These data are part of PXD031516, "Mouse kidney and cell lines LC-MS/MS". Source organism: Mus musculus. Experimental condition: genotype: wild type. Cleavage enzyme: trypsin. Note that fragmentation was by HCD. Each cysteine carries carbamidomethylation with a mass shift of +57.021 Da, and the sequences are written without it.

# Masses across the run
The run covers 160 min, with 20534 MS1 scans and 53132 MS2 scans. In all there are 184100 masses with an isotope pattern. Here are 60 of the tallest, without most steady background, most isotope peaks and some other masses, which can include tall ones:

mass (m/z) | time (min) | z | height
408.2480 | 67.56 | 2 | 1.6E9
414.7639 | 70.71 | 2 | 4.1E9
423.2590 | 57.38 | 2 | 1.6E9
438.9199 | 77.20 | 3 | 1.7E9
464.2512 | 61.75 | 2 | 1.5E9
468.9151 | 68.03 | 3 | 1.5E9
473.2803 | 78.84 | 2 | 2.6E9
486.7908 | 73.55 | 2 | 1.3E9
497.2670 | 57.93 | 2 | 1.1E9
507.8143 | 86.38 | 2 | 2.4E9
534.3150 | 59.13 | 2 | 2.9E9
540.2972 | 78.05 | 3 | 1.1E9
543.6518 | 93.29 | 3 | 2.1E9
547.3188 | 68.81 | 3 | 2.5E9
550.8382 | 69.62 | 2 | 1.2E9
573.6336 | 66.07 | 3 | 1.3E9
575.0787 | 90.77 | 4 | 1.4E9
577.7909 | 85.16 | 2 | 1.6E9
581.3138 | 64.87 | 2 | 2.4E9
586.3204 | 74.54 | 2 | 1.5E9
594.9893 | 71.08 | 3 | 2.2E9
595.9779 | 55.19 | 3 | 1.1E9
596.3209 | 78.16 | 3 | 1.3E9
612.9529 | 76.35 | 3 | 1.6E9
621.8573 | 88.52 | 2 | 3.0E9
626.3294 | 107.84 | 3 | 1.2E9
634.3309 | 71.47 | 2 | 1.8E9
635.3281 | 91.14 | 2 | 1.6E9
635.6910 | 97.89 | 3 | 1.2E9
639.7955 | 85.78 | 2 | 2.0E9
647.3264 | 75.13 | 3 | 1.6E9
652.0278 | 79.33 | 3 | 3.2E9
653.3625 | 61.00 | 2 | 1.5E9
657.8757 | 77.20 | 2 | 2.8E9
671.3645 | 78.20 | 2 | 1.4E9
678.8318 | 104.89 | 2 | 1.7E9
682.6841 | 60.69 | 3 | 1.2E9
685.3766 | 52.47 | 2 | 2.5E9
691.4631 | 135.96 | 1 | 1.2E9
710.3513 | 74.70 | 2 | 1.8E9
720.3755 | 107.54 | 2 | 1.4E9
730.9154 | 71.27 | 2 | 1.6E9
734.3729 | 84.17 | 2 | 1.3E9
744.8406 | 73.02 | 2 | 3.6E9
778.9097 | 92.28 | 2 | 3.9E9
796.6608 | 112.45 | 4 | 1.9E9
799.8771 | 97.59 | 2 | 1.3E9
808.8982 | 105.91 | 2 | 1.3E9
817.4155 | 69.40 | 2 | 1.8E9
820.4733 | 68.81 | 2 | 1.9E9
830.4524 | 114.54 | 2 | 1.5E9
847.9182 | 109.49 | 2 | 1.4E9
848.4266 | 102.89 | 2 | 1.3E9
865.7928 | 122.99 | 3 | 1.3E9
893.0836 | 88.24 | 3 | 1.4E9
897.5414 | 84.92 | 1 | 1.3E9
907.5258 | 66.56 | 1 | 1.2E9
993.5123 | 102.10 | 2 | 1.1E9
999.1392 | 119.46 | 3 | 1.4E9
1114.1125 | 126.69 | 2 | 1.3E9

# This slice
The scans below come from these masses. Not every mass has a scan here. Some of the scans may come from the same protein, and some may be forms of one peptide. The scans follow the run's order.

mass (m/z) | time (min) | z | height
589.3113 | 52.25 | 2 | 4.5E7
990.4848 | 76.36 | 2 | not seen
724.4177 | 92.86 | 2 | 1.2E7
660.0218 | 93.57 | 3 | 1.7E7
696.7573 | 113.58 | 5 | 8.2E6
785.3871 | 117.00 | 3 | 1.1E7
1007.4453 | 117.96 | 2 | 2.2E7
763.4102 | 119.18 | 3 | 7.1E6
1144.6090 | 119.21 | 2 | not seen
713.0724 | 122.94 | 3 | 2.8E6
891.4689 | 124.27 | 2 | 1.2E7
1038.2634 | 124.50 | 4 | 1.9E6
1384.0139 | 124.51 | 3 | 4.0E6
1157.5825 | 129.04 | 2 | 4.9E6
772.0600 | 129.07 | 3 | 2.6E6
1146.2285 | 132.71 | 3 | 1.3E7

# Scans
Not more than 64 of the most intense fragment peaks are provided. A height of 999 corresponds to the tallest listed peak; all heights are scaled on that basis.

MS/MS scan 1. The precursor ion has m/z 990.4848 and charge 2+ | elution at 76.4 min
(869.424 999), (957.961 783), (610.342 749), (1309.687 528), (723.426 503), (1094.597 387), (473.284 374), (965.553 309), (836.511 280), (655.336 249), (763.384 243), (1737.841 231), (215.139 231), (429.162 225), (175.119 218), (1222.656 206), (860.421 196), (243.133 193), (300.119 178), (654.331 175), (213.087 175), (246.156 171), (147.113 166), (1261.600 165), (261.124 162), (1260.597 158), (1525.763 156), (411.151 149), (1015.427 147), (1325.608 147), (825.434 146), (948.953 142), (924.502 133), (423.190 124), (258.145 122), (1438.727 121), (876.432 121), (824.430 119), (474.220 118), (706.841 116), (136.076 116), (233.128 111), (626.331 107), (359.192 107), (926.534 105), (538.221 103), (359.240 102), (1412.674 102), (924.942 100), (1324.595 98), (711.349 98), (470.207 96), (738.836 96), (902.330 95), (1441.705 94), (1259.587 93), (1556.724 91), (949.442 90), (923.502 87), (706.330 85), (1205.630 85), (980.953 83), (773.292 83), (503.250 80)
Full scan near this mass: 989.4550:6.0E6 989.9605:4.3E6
Leading candidate: IEPDSESQEEIIHNIAR
Est. probability: 99%
Annotated peaks: 175.119 -> y1 | 246.156 -> y2 | 359.240 -> y3 | 473.284 -> y4 | 610.342 -> y5 | 723.426 -> y6 | 836.511 -> y7 | 965.553 -> y8 | 1094.597 -> y9 | 1222.656 -> y10 | 1309.687 -> y11 | 1438.727 -> y12 | 1525.763 -> y13 | 763.384 -> y13++ | 1737.841 -> y15 | 869.424 -> y15++ | 243.133 -> b2 | 1015.427 -> b9 | 1205.630 -> y10-NH3 | 711.349 -> y12-NH3++ | 860.421 -> y15-H2O++ | 924.942 -> y16-H2O++ | 215.139 -> a2 | 213.087 -> PD internal | 300.119 -> PDS internal | 429.162 -> EPDS internal

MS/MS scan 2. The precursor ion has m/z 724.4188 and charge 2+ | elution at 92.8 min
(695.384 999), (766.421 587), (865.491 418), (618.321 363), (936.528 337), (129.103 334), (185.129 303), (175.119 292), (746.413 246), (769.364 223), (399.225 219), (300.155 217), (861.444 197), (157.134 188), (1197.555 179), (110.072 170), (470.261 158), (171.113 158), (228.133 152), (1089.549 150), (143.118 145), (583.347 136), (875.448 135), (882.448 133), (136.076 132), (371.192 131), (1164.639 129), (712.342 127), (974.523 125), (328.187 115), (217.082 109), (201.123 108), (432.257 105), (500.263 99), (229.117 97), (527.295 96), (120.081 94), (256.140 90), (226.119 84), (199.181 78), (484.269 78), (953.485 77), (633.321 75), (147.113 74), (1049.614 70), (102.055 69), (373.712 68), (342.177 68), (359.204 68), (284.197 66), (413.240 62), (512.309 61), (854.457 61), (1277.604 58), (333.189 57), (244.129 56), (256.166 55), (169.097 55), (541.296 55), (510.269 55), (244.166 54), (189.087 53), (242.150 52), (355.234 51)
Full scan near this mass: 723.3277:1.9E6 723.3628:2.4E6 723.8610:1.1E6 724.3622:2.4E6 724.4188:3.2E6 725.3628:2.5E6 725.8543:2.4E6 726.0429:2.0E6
Leading candidate: ALVDLAVAPAPAPSR
Est. probability: 99%
Annotated peaks: 175.119 -> y1 | 359.204 -> y3 | 527.295 -> y5 | 695.384 -> y7 | 766.421 -> y8 | 865.491 -> y9 | 936.528 -> y10 | 1049.614 -> y11 | 1164.639 -> y12 | 185.129 -> b2 | 284.197 -> b3 | 399.225 -> b4 | 512.309 -> b5 | 583.347 -> b6 | 342.177 -> y3-NH3 | 510.269 -> y5-NH3 | 157.134 -> a2 | 143.118 -> AV-CO internal | 169.097 -> AP internal | 171.113 -> AV internal | 201.123 -> DL-CO internal | 229.117 -> DL internal | 242.150 -> AVA internal | 300.155 -> DLA internal | 328.187 -> LVD internal | 355.234 -> LAVA internal

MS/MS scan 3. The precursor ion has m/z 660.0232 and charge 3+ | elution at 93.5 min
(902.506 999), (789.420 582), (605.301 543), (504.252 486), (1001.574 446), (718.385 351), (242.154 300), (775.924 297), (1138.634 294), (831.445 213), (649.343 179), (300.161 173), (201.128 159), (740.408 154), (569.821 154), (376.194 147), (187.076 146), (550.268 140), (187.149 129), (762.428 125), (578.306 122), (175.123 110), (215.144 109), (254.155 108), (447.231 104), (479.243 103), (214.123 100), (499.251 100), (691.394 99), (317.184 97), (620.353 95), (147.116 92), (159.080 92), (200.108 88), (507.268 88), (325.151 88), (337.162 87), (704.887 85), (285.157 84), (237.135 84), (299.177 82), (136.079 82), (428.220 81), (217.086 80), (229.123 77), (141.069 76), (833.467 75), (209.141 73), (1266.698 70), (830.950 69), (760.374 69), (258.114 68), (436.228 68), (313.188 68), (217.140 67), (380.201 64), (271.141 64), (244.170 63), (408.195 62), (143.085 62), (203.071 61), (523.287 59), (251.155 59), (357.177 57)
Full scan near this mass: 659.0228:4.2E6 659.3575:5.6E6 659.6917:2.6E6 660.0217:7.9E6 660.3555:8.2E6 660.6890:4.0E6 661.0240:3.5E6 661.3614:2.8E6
Leading candidate: ADLQAAAAQHVLALTGAGSGR
Est. probability: 99%
Annotated peaks: 376.194 -> y4 | 447.231 -> y5 | 504.252 -> y6 | 605.301 -> y7 | 718.385 -> y8 | 789.420 -> y9 | 902.506 -> y10 | 1001.574 -> y11 | 1138.634 -> y12 | 569.821 -> y12++ | 1266.698 -> y13 | 704.887 -> y15++ | 740.408 -> y16++ | 775.924 -> y17++ | 499.251 -> b5 | 830.950 -> y18-H2O++ | 831.445 -> y18-NH3++ | 209.141 -> HV-CO internal | 237.135 -> HV internal | 271.141 -> QAA internal | 285.157 -> AAAA internal | 313.188 -> LQA internal | 337.162 -> AQH internal | 357.177 -> DLQ internal | 436.228 -> AQHV internal

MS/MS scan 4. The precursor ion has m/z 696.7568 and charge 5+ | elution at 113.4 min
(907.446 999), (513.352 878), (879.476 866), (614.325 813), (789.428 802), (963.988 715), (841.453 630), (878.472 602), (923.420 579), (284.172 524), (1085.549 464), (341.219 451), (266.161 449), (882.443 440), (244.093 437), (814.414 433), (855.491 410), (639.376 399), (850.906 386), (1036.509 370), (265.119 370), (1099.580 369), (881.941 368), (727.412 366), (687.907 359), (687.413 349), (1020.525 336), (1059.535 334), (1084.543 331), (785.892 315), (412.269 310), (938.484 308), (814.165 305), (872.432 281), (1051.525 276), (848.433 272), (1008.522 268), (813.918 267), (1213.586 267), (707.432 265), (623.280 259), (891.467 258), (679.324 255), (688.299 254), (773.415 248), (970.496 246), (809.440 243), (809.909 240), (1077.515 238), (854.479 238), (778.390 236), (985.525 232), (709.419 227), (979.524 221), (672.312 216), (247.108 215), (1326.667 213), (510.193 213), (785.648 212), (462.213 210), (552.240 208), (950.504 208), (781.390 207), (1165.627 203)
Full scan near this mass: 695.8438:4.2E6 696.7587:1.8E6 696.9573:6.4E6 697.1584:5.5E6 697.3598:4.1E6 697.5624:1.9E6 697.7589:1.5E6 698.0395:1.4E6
Leading candidate: NLIDEGHAATQLVNQLHDAIIENENLSDKHK
Est. probability: 90%
Annotated peaks: 284.172 -> y2 | 412.269 -> y3 | 614.325 -> y5 | 727.412 -> y6 | 841.453 -> y7 | 970.496 -> y8 | 1084.543 -> y9 | 1213.586 -> y10 | 1326.667 -> y11 | 881.941 -> y15++ | 938.484 -> y16++ | 1059.535 -> y18++ | 341.219 -> b3 | 266.161 -> y2-H2O | 882.443 -> y15++ isotope

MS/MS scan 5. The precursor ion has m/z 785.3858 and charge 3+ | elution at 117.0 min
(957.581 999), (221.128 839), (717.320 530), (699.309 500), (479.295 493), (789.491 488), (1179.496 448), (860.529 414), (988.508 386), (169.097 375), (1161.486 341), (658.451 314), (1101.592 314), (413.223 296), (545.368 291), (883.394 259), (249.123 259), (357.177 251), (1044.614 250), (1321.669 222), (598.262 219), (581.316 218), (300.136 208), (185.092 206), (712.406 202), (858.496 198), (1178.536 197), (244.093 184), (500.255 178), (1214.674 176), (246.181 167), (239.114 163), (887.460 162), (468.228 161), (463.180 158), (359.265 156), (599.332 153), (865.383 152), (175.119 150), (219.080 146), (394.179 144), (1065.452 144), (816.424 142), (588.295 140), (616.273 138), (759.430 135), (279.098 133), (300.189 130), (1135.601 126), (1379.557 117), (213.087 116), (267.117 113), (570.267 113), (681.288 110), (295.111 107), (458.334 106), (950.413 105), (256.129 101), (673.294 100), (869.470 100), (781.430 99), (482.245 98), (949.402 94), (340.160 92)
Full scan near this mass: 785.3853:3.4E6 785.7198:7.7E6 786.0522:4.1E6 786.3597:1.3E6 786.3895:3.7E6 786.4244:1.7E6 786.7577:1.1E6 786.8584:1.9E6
Leading candidate: ETFTHTPSYDMSPAMLSVLVK
Est. probability: 99%
Annotated peaks: 246.181 -> y2 | 359.265 -> y3 | 458.334 -> y4 | 545.368 -> y5 | 658.451 -> y6 | 789.491 -> y7 | 860.529 -> y8 | 957.581 -> y9 | 479.295 -> y9++ | 1044.614 -> y10 | 616.273 -> b5 | 717.320 -> b6 | 1179.496 -> b10 | 213.087 -> b2-H2O | 598.262 -> b5-H2O | 699.309 -> b6-H2O | 883.394 -> b8-H2O | 1161.486 -> b10-H2O | 1379.557 -> b12-H2O | 169.097 -> PA internal | 185.092 -> PS internal | 219.080 -> MS internal | 239.114 -> TH internal | 256.129 -> SPA internal | 279.098 -> YD internal | 300.136 -> PAM internal | 300.189 -> LSV internal | 340.160 -> THT internal | 413.223 -> PAML internal | 463.180 -> PSYD internal | 500.255 -> PAMLS internal
Probably mixed in: TFGENYVQELLEK/2 at m/z 785.39, with 249.123 -> b2 | 759.430 -> y6 | 858.496 -> y7 | 1135.601 -> y9 | 1321.669 -> y11

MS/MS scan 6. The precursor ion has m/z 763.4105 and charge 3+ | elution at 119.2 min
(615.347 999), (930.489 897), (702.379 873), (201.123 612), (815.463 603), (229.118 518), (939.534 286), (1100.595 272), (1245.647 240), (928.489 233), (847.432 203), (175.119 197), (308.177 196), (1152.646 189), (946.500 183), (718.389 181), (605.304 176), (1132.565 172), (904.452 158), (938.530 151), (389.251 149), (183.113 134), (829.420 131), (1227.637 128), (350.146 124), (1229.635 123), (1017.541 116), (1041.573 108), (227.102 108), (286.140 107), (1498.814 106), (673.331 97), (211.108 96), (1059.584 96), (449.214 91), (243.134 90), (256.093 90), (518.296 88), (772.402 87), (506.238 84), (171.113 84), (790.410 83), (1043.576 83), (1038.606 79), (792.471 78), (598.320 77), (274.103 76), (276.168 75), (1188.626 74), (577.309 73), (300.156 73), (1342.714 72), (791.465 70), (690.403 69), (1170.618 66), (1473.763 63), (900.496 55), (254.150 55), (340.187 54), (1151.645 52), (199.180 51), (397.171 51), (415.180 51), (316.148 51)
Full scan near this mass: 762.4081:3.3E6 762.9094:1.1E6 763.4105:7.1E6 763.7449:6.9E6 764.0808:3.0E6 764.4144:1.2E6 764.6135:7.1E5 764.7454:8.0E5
Leading candidate: EVLPDHVGVLEGIDLSPEITR
Est. probability: 99%
Annotated peaks: 175.119 -> y1 | 276.168 -> y2 | 389.251 -> y3 | 518.296 -> y4 | 615.347 -> y5 | 308.177 -> y5++ | 702.379 -> y6 | 815.463 -> y7 | 930.489 -> y8 | 1043.576 -> y9 | 1100.595 -> y10 | 1229.635 -> y11 | 1342.714 -> y12 | 1498.814 -> y14 | 229.118 -> b2 | 790.410 -> b7 | 847.432 -> b8 | 946.500 -> b9 | 1059.584 -> b10 | 1188.626 -> b11 | 1245.647 -> b12 | 1473.763 -> b14 | 598.320 -> y5-NH3 | 211.108 -> b2-H2O | 673.331 -> b6-H2O | 772.402 -> b7-H2O | 829.420 -> b8-H2O | 928.489 -> b9-H2O | 1041.573 -> b10-H2O | 1170.618 -> b11-H2O | 1227.637 -> b12-H2O | 201.123 -> a2 | 171.113 -> GI internal | 227.102 -> PE internal | 243.134 -> LE internal | 286.140 -> GID internal | 300.156 -> LEG internal | 316.148 -> DLS internal | 340.187 -> PEI internal | 350.146 -> PDH internal | 415.180 -> EGID internal | 449.214 -> PDHV internal | 506.238 -> PDHVG internal | 605.304 -> PDHVGV internal

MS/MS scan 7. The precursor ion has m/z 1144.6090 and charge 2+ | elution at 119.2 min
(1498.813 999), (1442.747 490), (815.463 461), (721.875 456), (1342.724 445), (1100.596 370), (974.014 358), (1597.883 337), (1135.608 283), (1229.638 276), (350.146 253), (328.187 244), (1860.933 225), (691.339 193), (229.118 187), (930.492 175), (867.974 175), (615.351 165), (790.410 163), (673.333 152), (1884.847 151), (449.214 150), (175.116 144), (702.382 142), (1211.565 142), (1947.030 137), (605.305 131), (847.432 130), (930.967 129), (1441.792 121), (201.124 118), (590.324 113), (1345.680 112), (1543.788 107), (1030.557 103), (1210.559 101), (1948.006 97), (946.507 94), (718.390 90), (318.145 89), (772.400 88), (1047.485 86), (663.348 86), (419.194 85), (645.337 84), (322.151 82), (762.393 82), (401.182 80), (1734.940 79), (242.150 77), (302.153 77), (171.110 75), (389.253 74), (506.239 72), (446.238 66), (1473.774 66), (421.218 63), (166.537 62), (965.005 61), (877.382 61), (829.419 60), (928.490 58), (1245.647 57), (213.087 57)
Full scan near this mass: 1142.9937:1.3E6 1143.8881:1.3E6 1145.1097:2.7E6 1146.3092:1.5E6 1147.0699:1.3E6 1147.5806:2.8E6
Same neutral mass as scan 6, at another charge and at about the same time. Recurring here: scan 6's y5, y6, y7, y8, y10, y11, y12 and y14.
Leading candidate: EVLPDHVGVLEGIDLSPEITR
Est. probability: 99%
Annotated peaks: 175.116 -> y1 | 389.253 -> y3 | 615.351 -> y5 | 702.382 -> y6 | 815.463 -> y7 | 930.492 -> y8 | 1100.596 -> y10 | 1229.638 -> y11 | 1342.724 -> y12 | 1441.792 -> y13 | 1498.813 -> y14 | 1597.883 -> y15 | 1734.940 -> y16 | 867.974 -> y16++ | 1947.030 -> y18 | 974.014 -> y18++ | 1030.557 -> y19++ | 229.118 -> b2 | 691.339 -> b6 | 790.410 -> b7 | 847.432 -> b8 | 946.507 -> b9 | 1245.647 -> b12 | 663.348 -> y12-NH3++ | 965.005 -> y18-H2O++ | 673.333 -> b6-H2O | 772.400 -> b7-H2O | 829.419 -> b8-H2O | 928.490 -> b9-H2O | 201.124 -> a2 | 1135.608 -> precursor-H2O++ | 213.087 -> PD internal | 350.146 -> PDH internal | 449.214 -> PDHV internal | 506.239 -> PDHVG internal | 605.305 -> PDHVGV internal

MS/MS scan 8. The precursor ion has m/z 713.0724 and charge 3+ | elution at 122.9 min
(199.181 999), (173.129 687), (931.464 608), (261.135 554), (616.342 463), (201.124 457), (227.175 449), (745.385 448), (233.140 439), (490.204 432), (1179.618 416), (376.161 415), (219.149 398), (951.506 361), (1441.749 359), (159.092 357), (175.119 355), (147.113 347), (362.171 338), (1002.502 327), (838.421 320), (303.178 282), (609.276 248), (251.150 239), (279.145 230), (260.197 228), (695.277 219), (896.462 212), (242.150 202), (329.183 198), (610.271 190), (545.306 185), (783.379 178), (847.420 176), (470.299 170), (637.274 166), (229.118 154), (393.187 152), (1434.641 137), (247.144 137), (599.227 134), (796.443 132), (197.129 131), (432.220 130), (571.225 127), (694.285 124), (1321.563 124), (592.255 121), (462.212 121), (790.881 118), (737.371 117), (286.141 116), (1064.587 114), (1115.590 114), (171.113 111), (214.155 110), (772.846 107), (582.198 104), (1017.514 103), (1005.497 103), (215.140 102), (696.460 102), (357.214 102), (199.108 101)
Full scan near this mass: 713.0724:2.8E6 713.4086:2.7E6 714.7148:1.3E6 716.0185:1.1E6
Leading candidate: LIIDKLPTQLAWEALEQR
Est. probability: 99%
Annotated peaks: 175.119 -> y1 | 303.178 -> y2 | 432.220 -> y3 | 545.306 -> y4 | 616.342 -> y5 | 745.385 -> y6 | 931.464 -> y7 | 1002.502 -> y8 | 1115.590 -> y9 | 1441.749 -> y12 | 227.175 -> b2 | 696.460 -> b6 | 199.181 -> a2 | 357.214 -> IDK internal | 470.299 -> IIDK internal | 159.092 -> Imm-W

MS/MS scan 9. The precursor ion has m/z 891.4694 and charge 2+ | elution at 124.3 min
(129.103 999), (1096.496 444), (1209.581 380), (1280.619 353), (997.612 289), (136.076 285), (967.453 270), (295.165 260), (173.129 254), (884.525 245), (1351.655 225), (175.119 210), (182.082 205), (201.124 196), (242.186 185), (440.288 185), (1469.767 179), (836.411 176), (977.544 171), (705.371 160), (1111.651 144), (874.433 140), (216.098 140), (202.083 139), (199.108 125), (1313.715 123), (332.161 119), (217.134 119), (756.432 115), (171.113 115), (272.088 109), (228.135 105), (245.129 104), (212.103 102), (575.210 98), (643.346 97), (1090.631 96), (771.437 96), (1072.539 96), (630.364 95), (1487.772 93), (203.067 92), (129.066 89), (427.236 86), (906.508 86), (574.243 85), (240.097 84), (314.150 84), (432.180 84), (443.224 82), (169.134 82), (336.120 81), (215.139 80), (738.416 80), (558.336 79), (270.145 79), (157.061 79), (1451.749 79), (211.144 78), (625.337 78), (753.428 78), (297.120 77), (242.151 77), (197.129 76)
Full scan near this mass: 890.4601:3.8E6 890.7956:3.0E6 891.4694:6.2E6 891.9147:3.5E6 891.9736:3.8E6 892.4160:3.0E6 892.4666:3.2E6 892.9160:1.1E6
Leading candidate: KLPTPFSLLNSDSSLY
Est. probability: 99%
Annotated peaks: 182.082 -> y1 | 295.165 -> y2 | 242.186 -> b2 | 440.288 -> b4 | 771.437 -> b7 | 884.525 -> b8 | 997.612 -> b9 | 1111.651 -> b10 | 1313.715 -> b12 | 1487.772 -> b14 | 753.428 -> b7-H2O | 1469.767 -> b14-H2O | 314.150 -> PFS-H2O internal | 332.161 -> PFS internal | 643.346 -> PTPFSL internal | 136.076 -> Imm-Y

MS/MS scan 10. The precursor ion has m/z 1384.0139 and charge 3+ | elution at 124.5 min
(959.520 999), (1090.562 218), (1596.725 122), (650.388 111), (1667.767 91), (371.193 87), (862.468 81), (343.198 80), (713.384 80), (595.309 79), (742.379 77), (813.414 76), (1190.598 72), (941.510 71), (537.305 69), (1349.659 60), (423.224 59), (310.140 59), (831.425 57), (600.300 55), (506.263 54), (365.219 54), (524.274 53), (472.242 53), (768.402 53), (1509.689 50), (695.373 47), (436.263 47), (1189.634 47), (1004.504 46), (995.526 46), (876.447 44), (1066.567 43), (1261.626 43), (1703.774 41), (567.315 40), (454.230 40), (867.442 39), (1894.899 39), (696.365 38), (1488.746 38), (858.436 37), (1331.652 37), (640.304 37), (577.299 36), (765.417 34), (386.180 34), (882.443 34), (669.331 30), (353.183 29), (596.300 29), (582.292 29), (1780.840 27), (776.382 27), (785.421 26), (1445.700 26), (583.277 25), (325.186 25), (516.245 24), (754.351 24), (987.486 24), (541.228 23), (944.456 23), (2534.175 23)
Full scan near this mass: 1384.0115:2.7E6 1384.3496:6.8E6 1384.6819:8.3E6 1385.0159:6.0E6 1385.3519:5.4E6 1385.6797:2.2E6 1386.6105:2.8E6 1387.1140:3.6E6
Leading candidate: TQLEQLYQWAQVKPNSNQVNLASCCVMPPDLTAFAK
Est. probability: 99%
Annotated peaks: 365.219 -> y3 | 436.263 -> y4 | 537.305 -> y5 | 650.388 -> y6 | 765.417 -> y7 | 862.468 -> y8 | 959.520 -> y9 | 1090.562 -> y10 | 1189.634 -> y11 | 595.309 -> y11++ | 1349.659 -> y12 | 1509.689 -> y13 | 1596.725 -> y14 | 1667.767 -> y15 | 1780.840 -> y16 | 1894.899 -> y17 | 2534.175 -> y23 | 1331.652 -> y24++ | 343.198 -> b3 | 472.242 -> b4 | 600.300 -> b5 | 713.384 -> b6 | 876.447 -> b7 | 1004.504 -> b8 | 1190.598 -> b9 | 1261.626 -> b10 | 1488.746 -> b12 | 423.224 -> y8-NH3++ | 941.510 -> y9-H2O | 325.186 -> b3-H2O | 454.230 -> b4-H2O | 582.292 -> b5-H2O | 583.277 -> b5-NH3 | 695.373 -> b6-H2O | 696.365 -> b6-NH3 | 858.436 -> b7-H2O | 987.486 -> b8-NH3 | 310.140 -> PPD internal | 353.183 -> QLE-H2O internal | 371.193 -> QLE internal | 386.180 -> QWA internal | 524.274 -> PPDLT internal | 640.304 -> PNSNQV internal

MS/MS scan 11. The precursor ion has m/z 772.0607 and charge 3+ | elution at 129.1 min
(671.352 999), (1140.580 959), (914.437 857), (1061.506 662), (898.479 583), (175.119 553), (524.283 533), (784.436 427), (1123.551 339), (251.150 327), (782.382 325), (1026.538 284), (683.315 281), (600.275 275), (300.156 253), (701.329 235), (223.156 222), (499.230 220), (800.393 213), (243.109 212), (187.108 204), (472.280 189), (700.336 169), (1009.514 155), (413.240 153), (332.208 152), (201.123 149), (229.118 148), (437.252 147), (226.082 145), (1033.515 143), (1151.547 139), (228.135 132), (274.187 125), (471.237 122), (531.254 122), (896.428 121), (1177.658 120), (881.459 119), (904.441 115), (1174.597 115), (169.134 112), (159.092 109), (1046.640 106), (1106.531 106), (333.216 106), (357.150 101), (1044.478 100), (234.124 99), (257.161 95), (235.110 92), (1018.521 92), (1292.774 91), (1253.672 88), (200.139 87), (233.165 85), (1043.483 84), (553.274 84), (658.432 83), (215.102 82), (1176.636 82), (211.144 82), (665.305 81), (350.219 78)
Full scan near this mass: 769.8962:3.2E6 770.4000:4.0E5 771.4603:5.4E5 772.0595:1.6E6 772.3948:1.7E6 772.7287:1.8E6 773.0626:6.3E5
Leading candidate: DVFHTTVNFINQNLFSYVR
Est. probability: 99%
Annotated peaks: 175.119 -> y1 | 274.187 -> y2 | 437.252 -> y3 | 524.283 -> y4 | 671.352 -> y5 | 784.436 -> y6 | 898.479 -> y7 | 1026.538 -> y8 | 1140.580 -> y9 | 1253.672 -> y10 | 215.102 -> b2 | 499.230 -> b4 | 600.275 -> b5 | 701.329 -> b6 | 800.393 -> b7 | 914.437 -> b8 | 1061.506 -> b9 | 531.254 -> b9++ | 1174.597 -> b10 | 257.161 -> y2-NH3 | 881.459 -> y7-NH3 | 1009.514 -> y8-NH3 | 1123.551 -> y9-NH3 | 683.315 -> b6-H2O | 782.382 -> b7-H2O | 896.428 -> b8-H2O | 1044.478 -> b9-NH3 | 700.336 -> b12-NH3++ | 187.108 -> a2 | 471.237 -> a4 | 1033.515 -> a9 | 200.139 -> IN-CO internal | 201.123 -> TV internal | 228.135 -> IN internal | 235.110 -> FS internal | 243.109 -> NQ internal | 357.150 -> NQN internal

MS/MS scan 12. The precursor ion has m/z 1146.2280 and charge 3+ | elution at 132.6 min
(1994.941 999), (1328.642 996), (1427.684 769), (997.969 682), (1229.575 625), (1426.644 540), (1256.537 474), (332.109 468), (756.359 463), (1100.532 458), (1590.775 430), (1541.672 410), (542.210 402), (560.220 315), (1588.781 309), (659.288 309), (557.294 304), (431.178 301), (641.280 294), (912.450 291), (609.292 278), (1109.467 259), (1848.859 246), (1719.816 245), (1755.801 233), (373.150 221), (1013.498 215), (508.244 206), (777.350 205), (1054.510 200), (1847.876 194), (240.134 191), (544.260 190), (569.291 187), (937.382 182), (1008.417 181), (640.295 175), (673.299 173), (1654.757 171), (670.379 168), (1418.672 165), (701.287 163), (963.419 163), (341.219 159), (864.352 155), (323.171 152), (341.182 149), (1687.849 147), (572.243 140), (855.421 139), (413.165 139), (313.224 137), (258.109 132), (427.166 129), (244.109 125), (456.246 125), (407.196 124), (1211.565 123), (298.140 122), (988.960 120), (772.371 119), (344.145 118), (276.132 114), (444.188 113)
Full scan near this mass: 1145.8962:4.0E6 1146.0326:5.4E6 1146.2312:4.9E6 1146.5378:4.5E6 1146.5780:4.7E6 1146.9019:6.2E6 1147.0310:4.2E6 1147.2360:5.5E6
Leading candidate: EVSEDVITDIAGVIPAATIDGIFTACHSGSFDK via the M+1 peak
Est. probability: 95%
Annotated peaks: 640.295 -> y6 | 777.350 -> y7 | 937.382 -> y8 | 1008.417 -> y9 | 1109.467 -> y10 | 1256.537 -> y11 | 1426.644 -> y13 | 1541.672 -> y14 | 1654.757 -> y15 | 1755.801 -> y16 | 1994.941 -> y19 | 997.969 -> y19++ | 1054.510 -> y20++ | 560.220 -> b5 | 659.288 -> b6 | 772.371 -> b7 | 988.960 -> y19-H2O++ | 298.140 -> b3-H2O | 542.210 -> b5-H2O | 641.280 -> b6-H2O | 240.134 -> PAA internal | 332.109 -> SED internal | 341.182 -> PAAT internal | 341.219 -> IAGV internal | 344.145 -> EDV internal | 431.178 -> VSED internal | 569.291 -> PAATID internal

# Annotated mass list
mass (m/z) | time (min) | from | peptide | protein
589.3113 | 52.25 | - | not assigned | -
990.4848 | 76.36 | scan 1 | IEPDSESQEEIIHNIAR | Bid
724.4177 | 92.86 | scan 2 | ALVDLAVAPAPAPSR | Hgh1
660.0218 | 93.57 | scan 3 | ADLQAAAAQHVLALTGAGSGR | Hgh1
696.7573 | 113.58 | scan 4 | NLIDEGHAATQLVNQLHDAIIENENLSDKHK | Rfc4
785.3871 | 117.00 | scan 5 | ETFTHTPSYDMSPAMLSVLVK | Rhpn2
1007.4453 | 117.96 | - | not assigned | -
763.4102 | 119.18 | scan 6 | EVLPDHVGVLEGIDLSPEITR | Epm2aip1
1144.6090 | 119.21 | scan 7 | EVLPDHVGVLEGIDLSPEITR | Epm2aip1
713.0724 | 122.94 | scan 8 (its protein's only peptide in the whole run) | LIIDKLPTQLAWEALEQR | Unc13d (rests on one peptide)
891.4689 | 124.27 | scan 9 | KLPTPFSLLNSDSSLY | Rhpn2
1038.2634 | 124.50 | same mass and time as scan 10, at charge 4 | TQLEQLYQWAQVKPNSNQVNLASCCVMPPDLTAFAK | Gclm
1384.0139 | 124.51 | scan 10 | TQLEQLYQWAQVKPNSNQVNLASCCVMPPDLTAFAK | Gclm
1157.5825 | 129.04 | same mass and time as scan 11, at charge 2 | DVFHTTVNFINQNLFSYVR | Bid
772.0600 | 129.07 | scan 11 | DVFHTTVNFINQNLFSYVR | Bid
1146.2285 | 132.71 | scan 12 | EVSEDVITDIAGVIPAATIDGIFTACHSGSFDK via the M+1 peak | Rfc4

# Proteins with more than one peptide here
- Scans 1 and 11: 2 peptides of BH3-interacting domain death agonist (Bid, P70444). These scans cover residues 72-88 and 169-187 of its 195 residues.
- Scans 2 and 3: 2 peptides of Protein HGH1 homolog (Hgh1, Q8C3I8). These scans cover residues 40-60 and 72-86 of its 393 residues.
- Scans 4 and 12: 2 peptides of Replication factor C subunit 4 (Rfc4, Q99J62). These scans cover residues 256-288 and 295-325 of its 364 residues.
- Scans 5 and 9: 2 peptides of Rhophilin-2 (Rhpn2, Q8BWR8). These scans cover residues 261-281 and 671-686 of its 686 residues.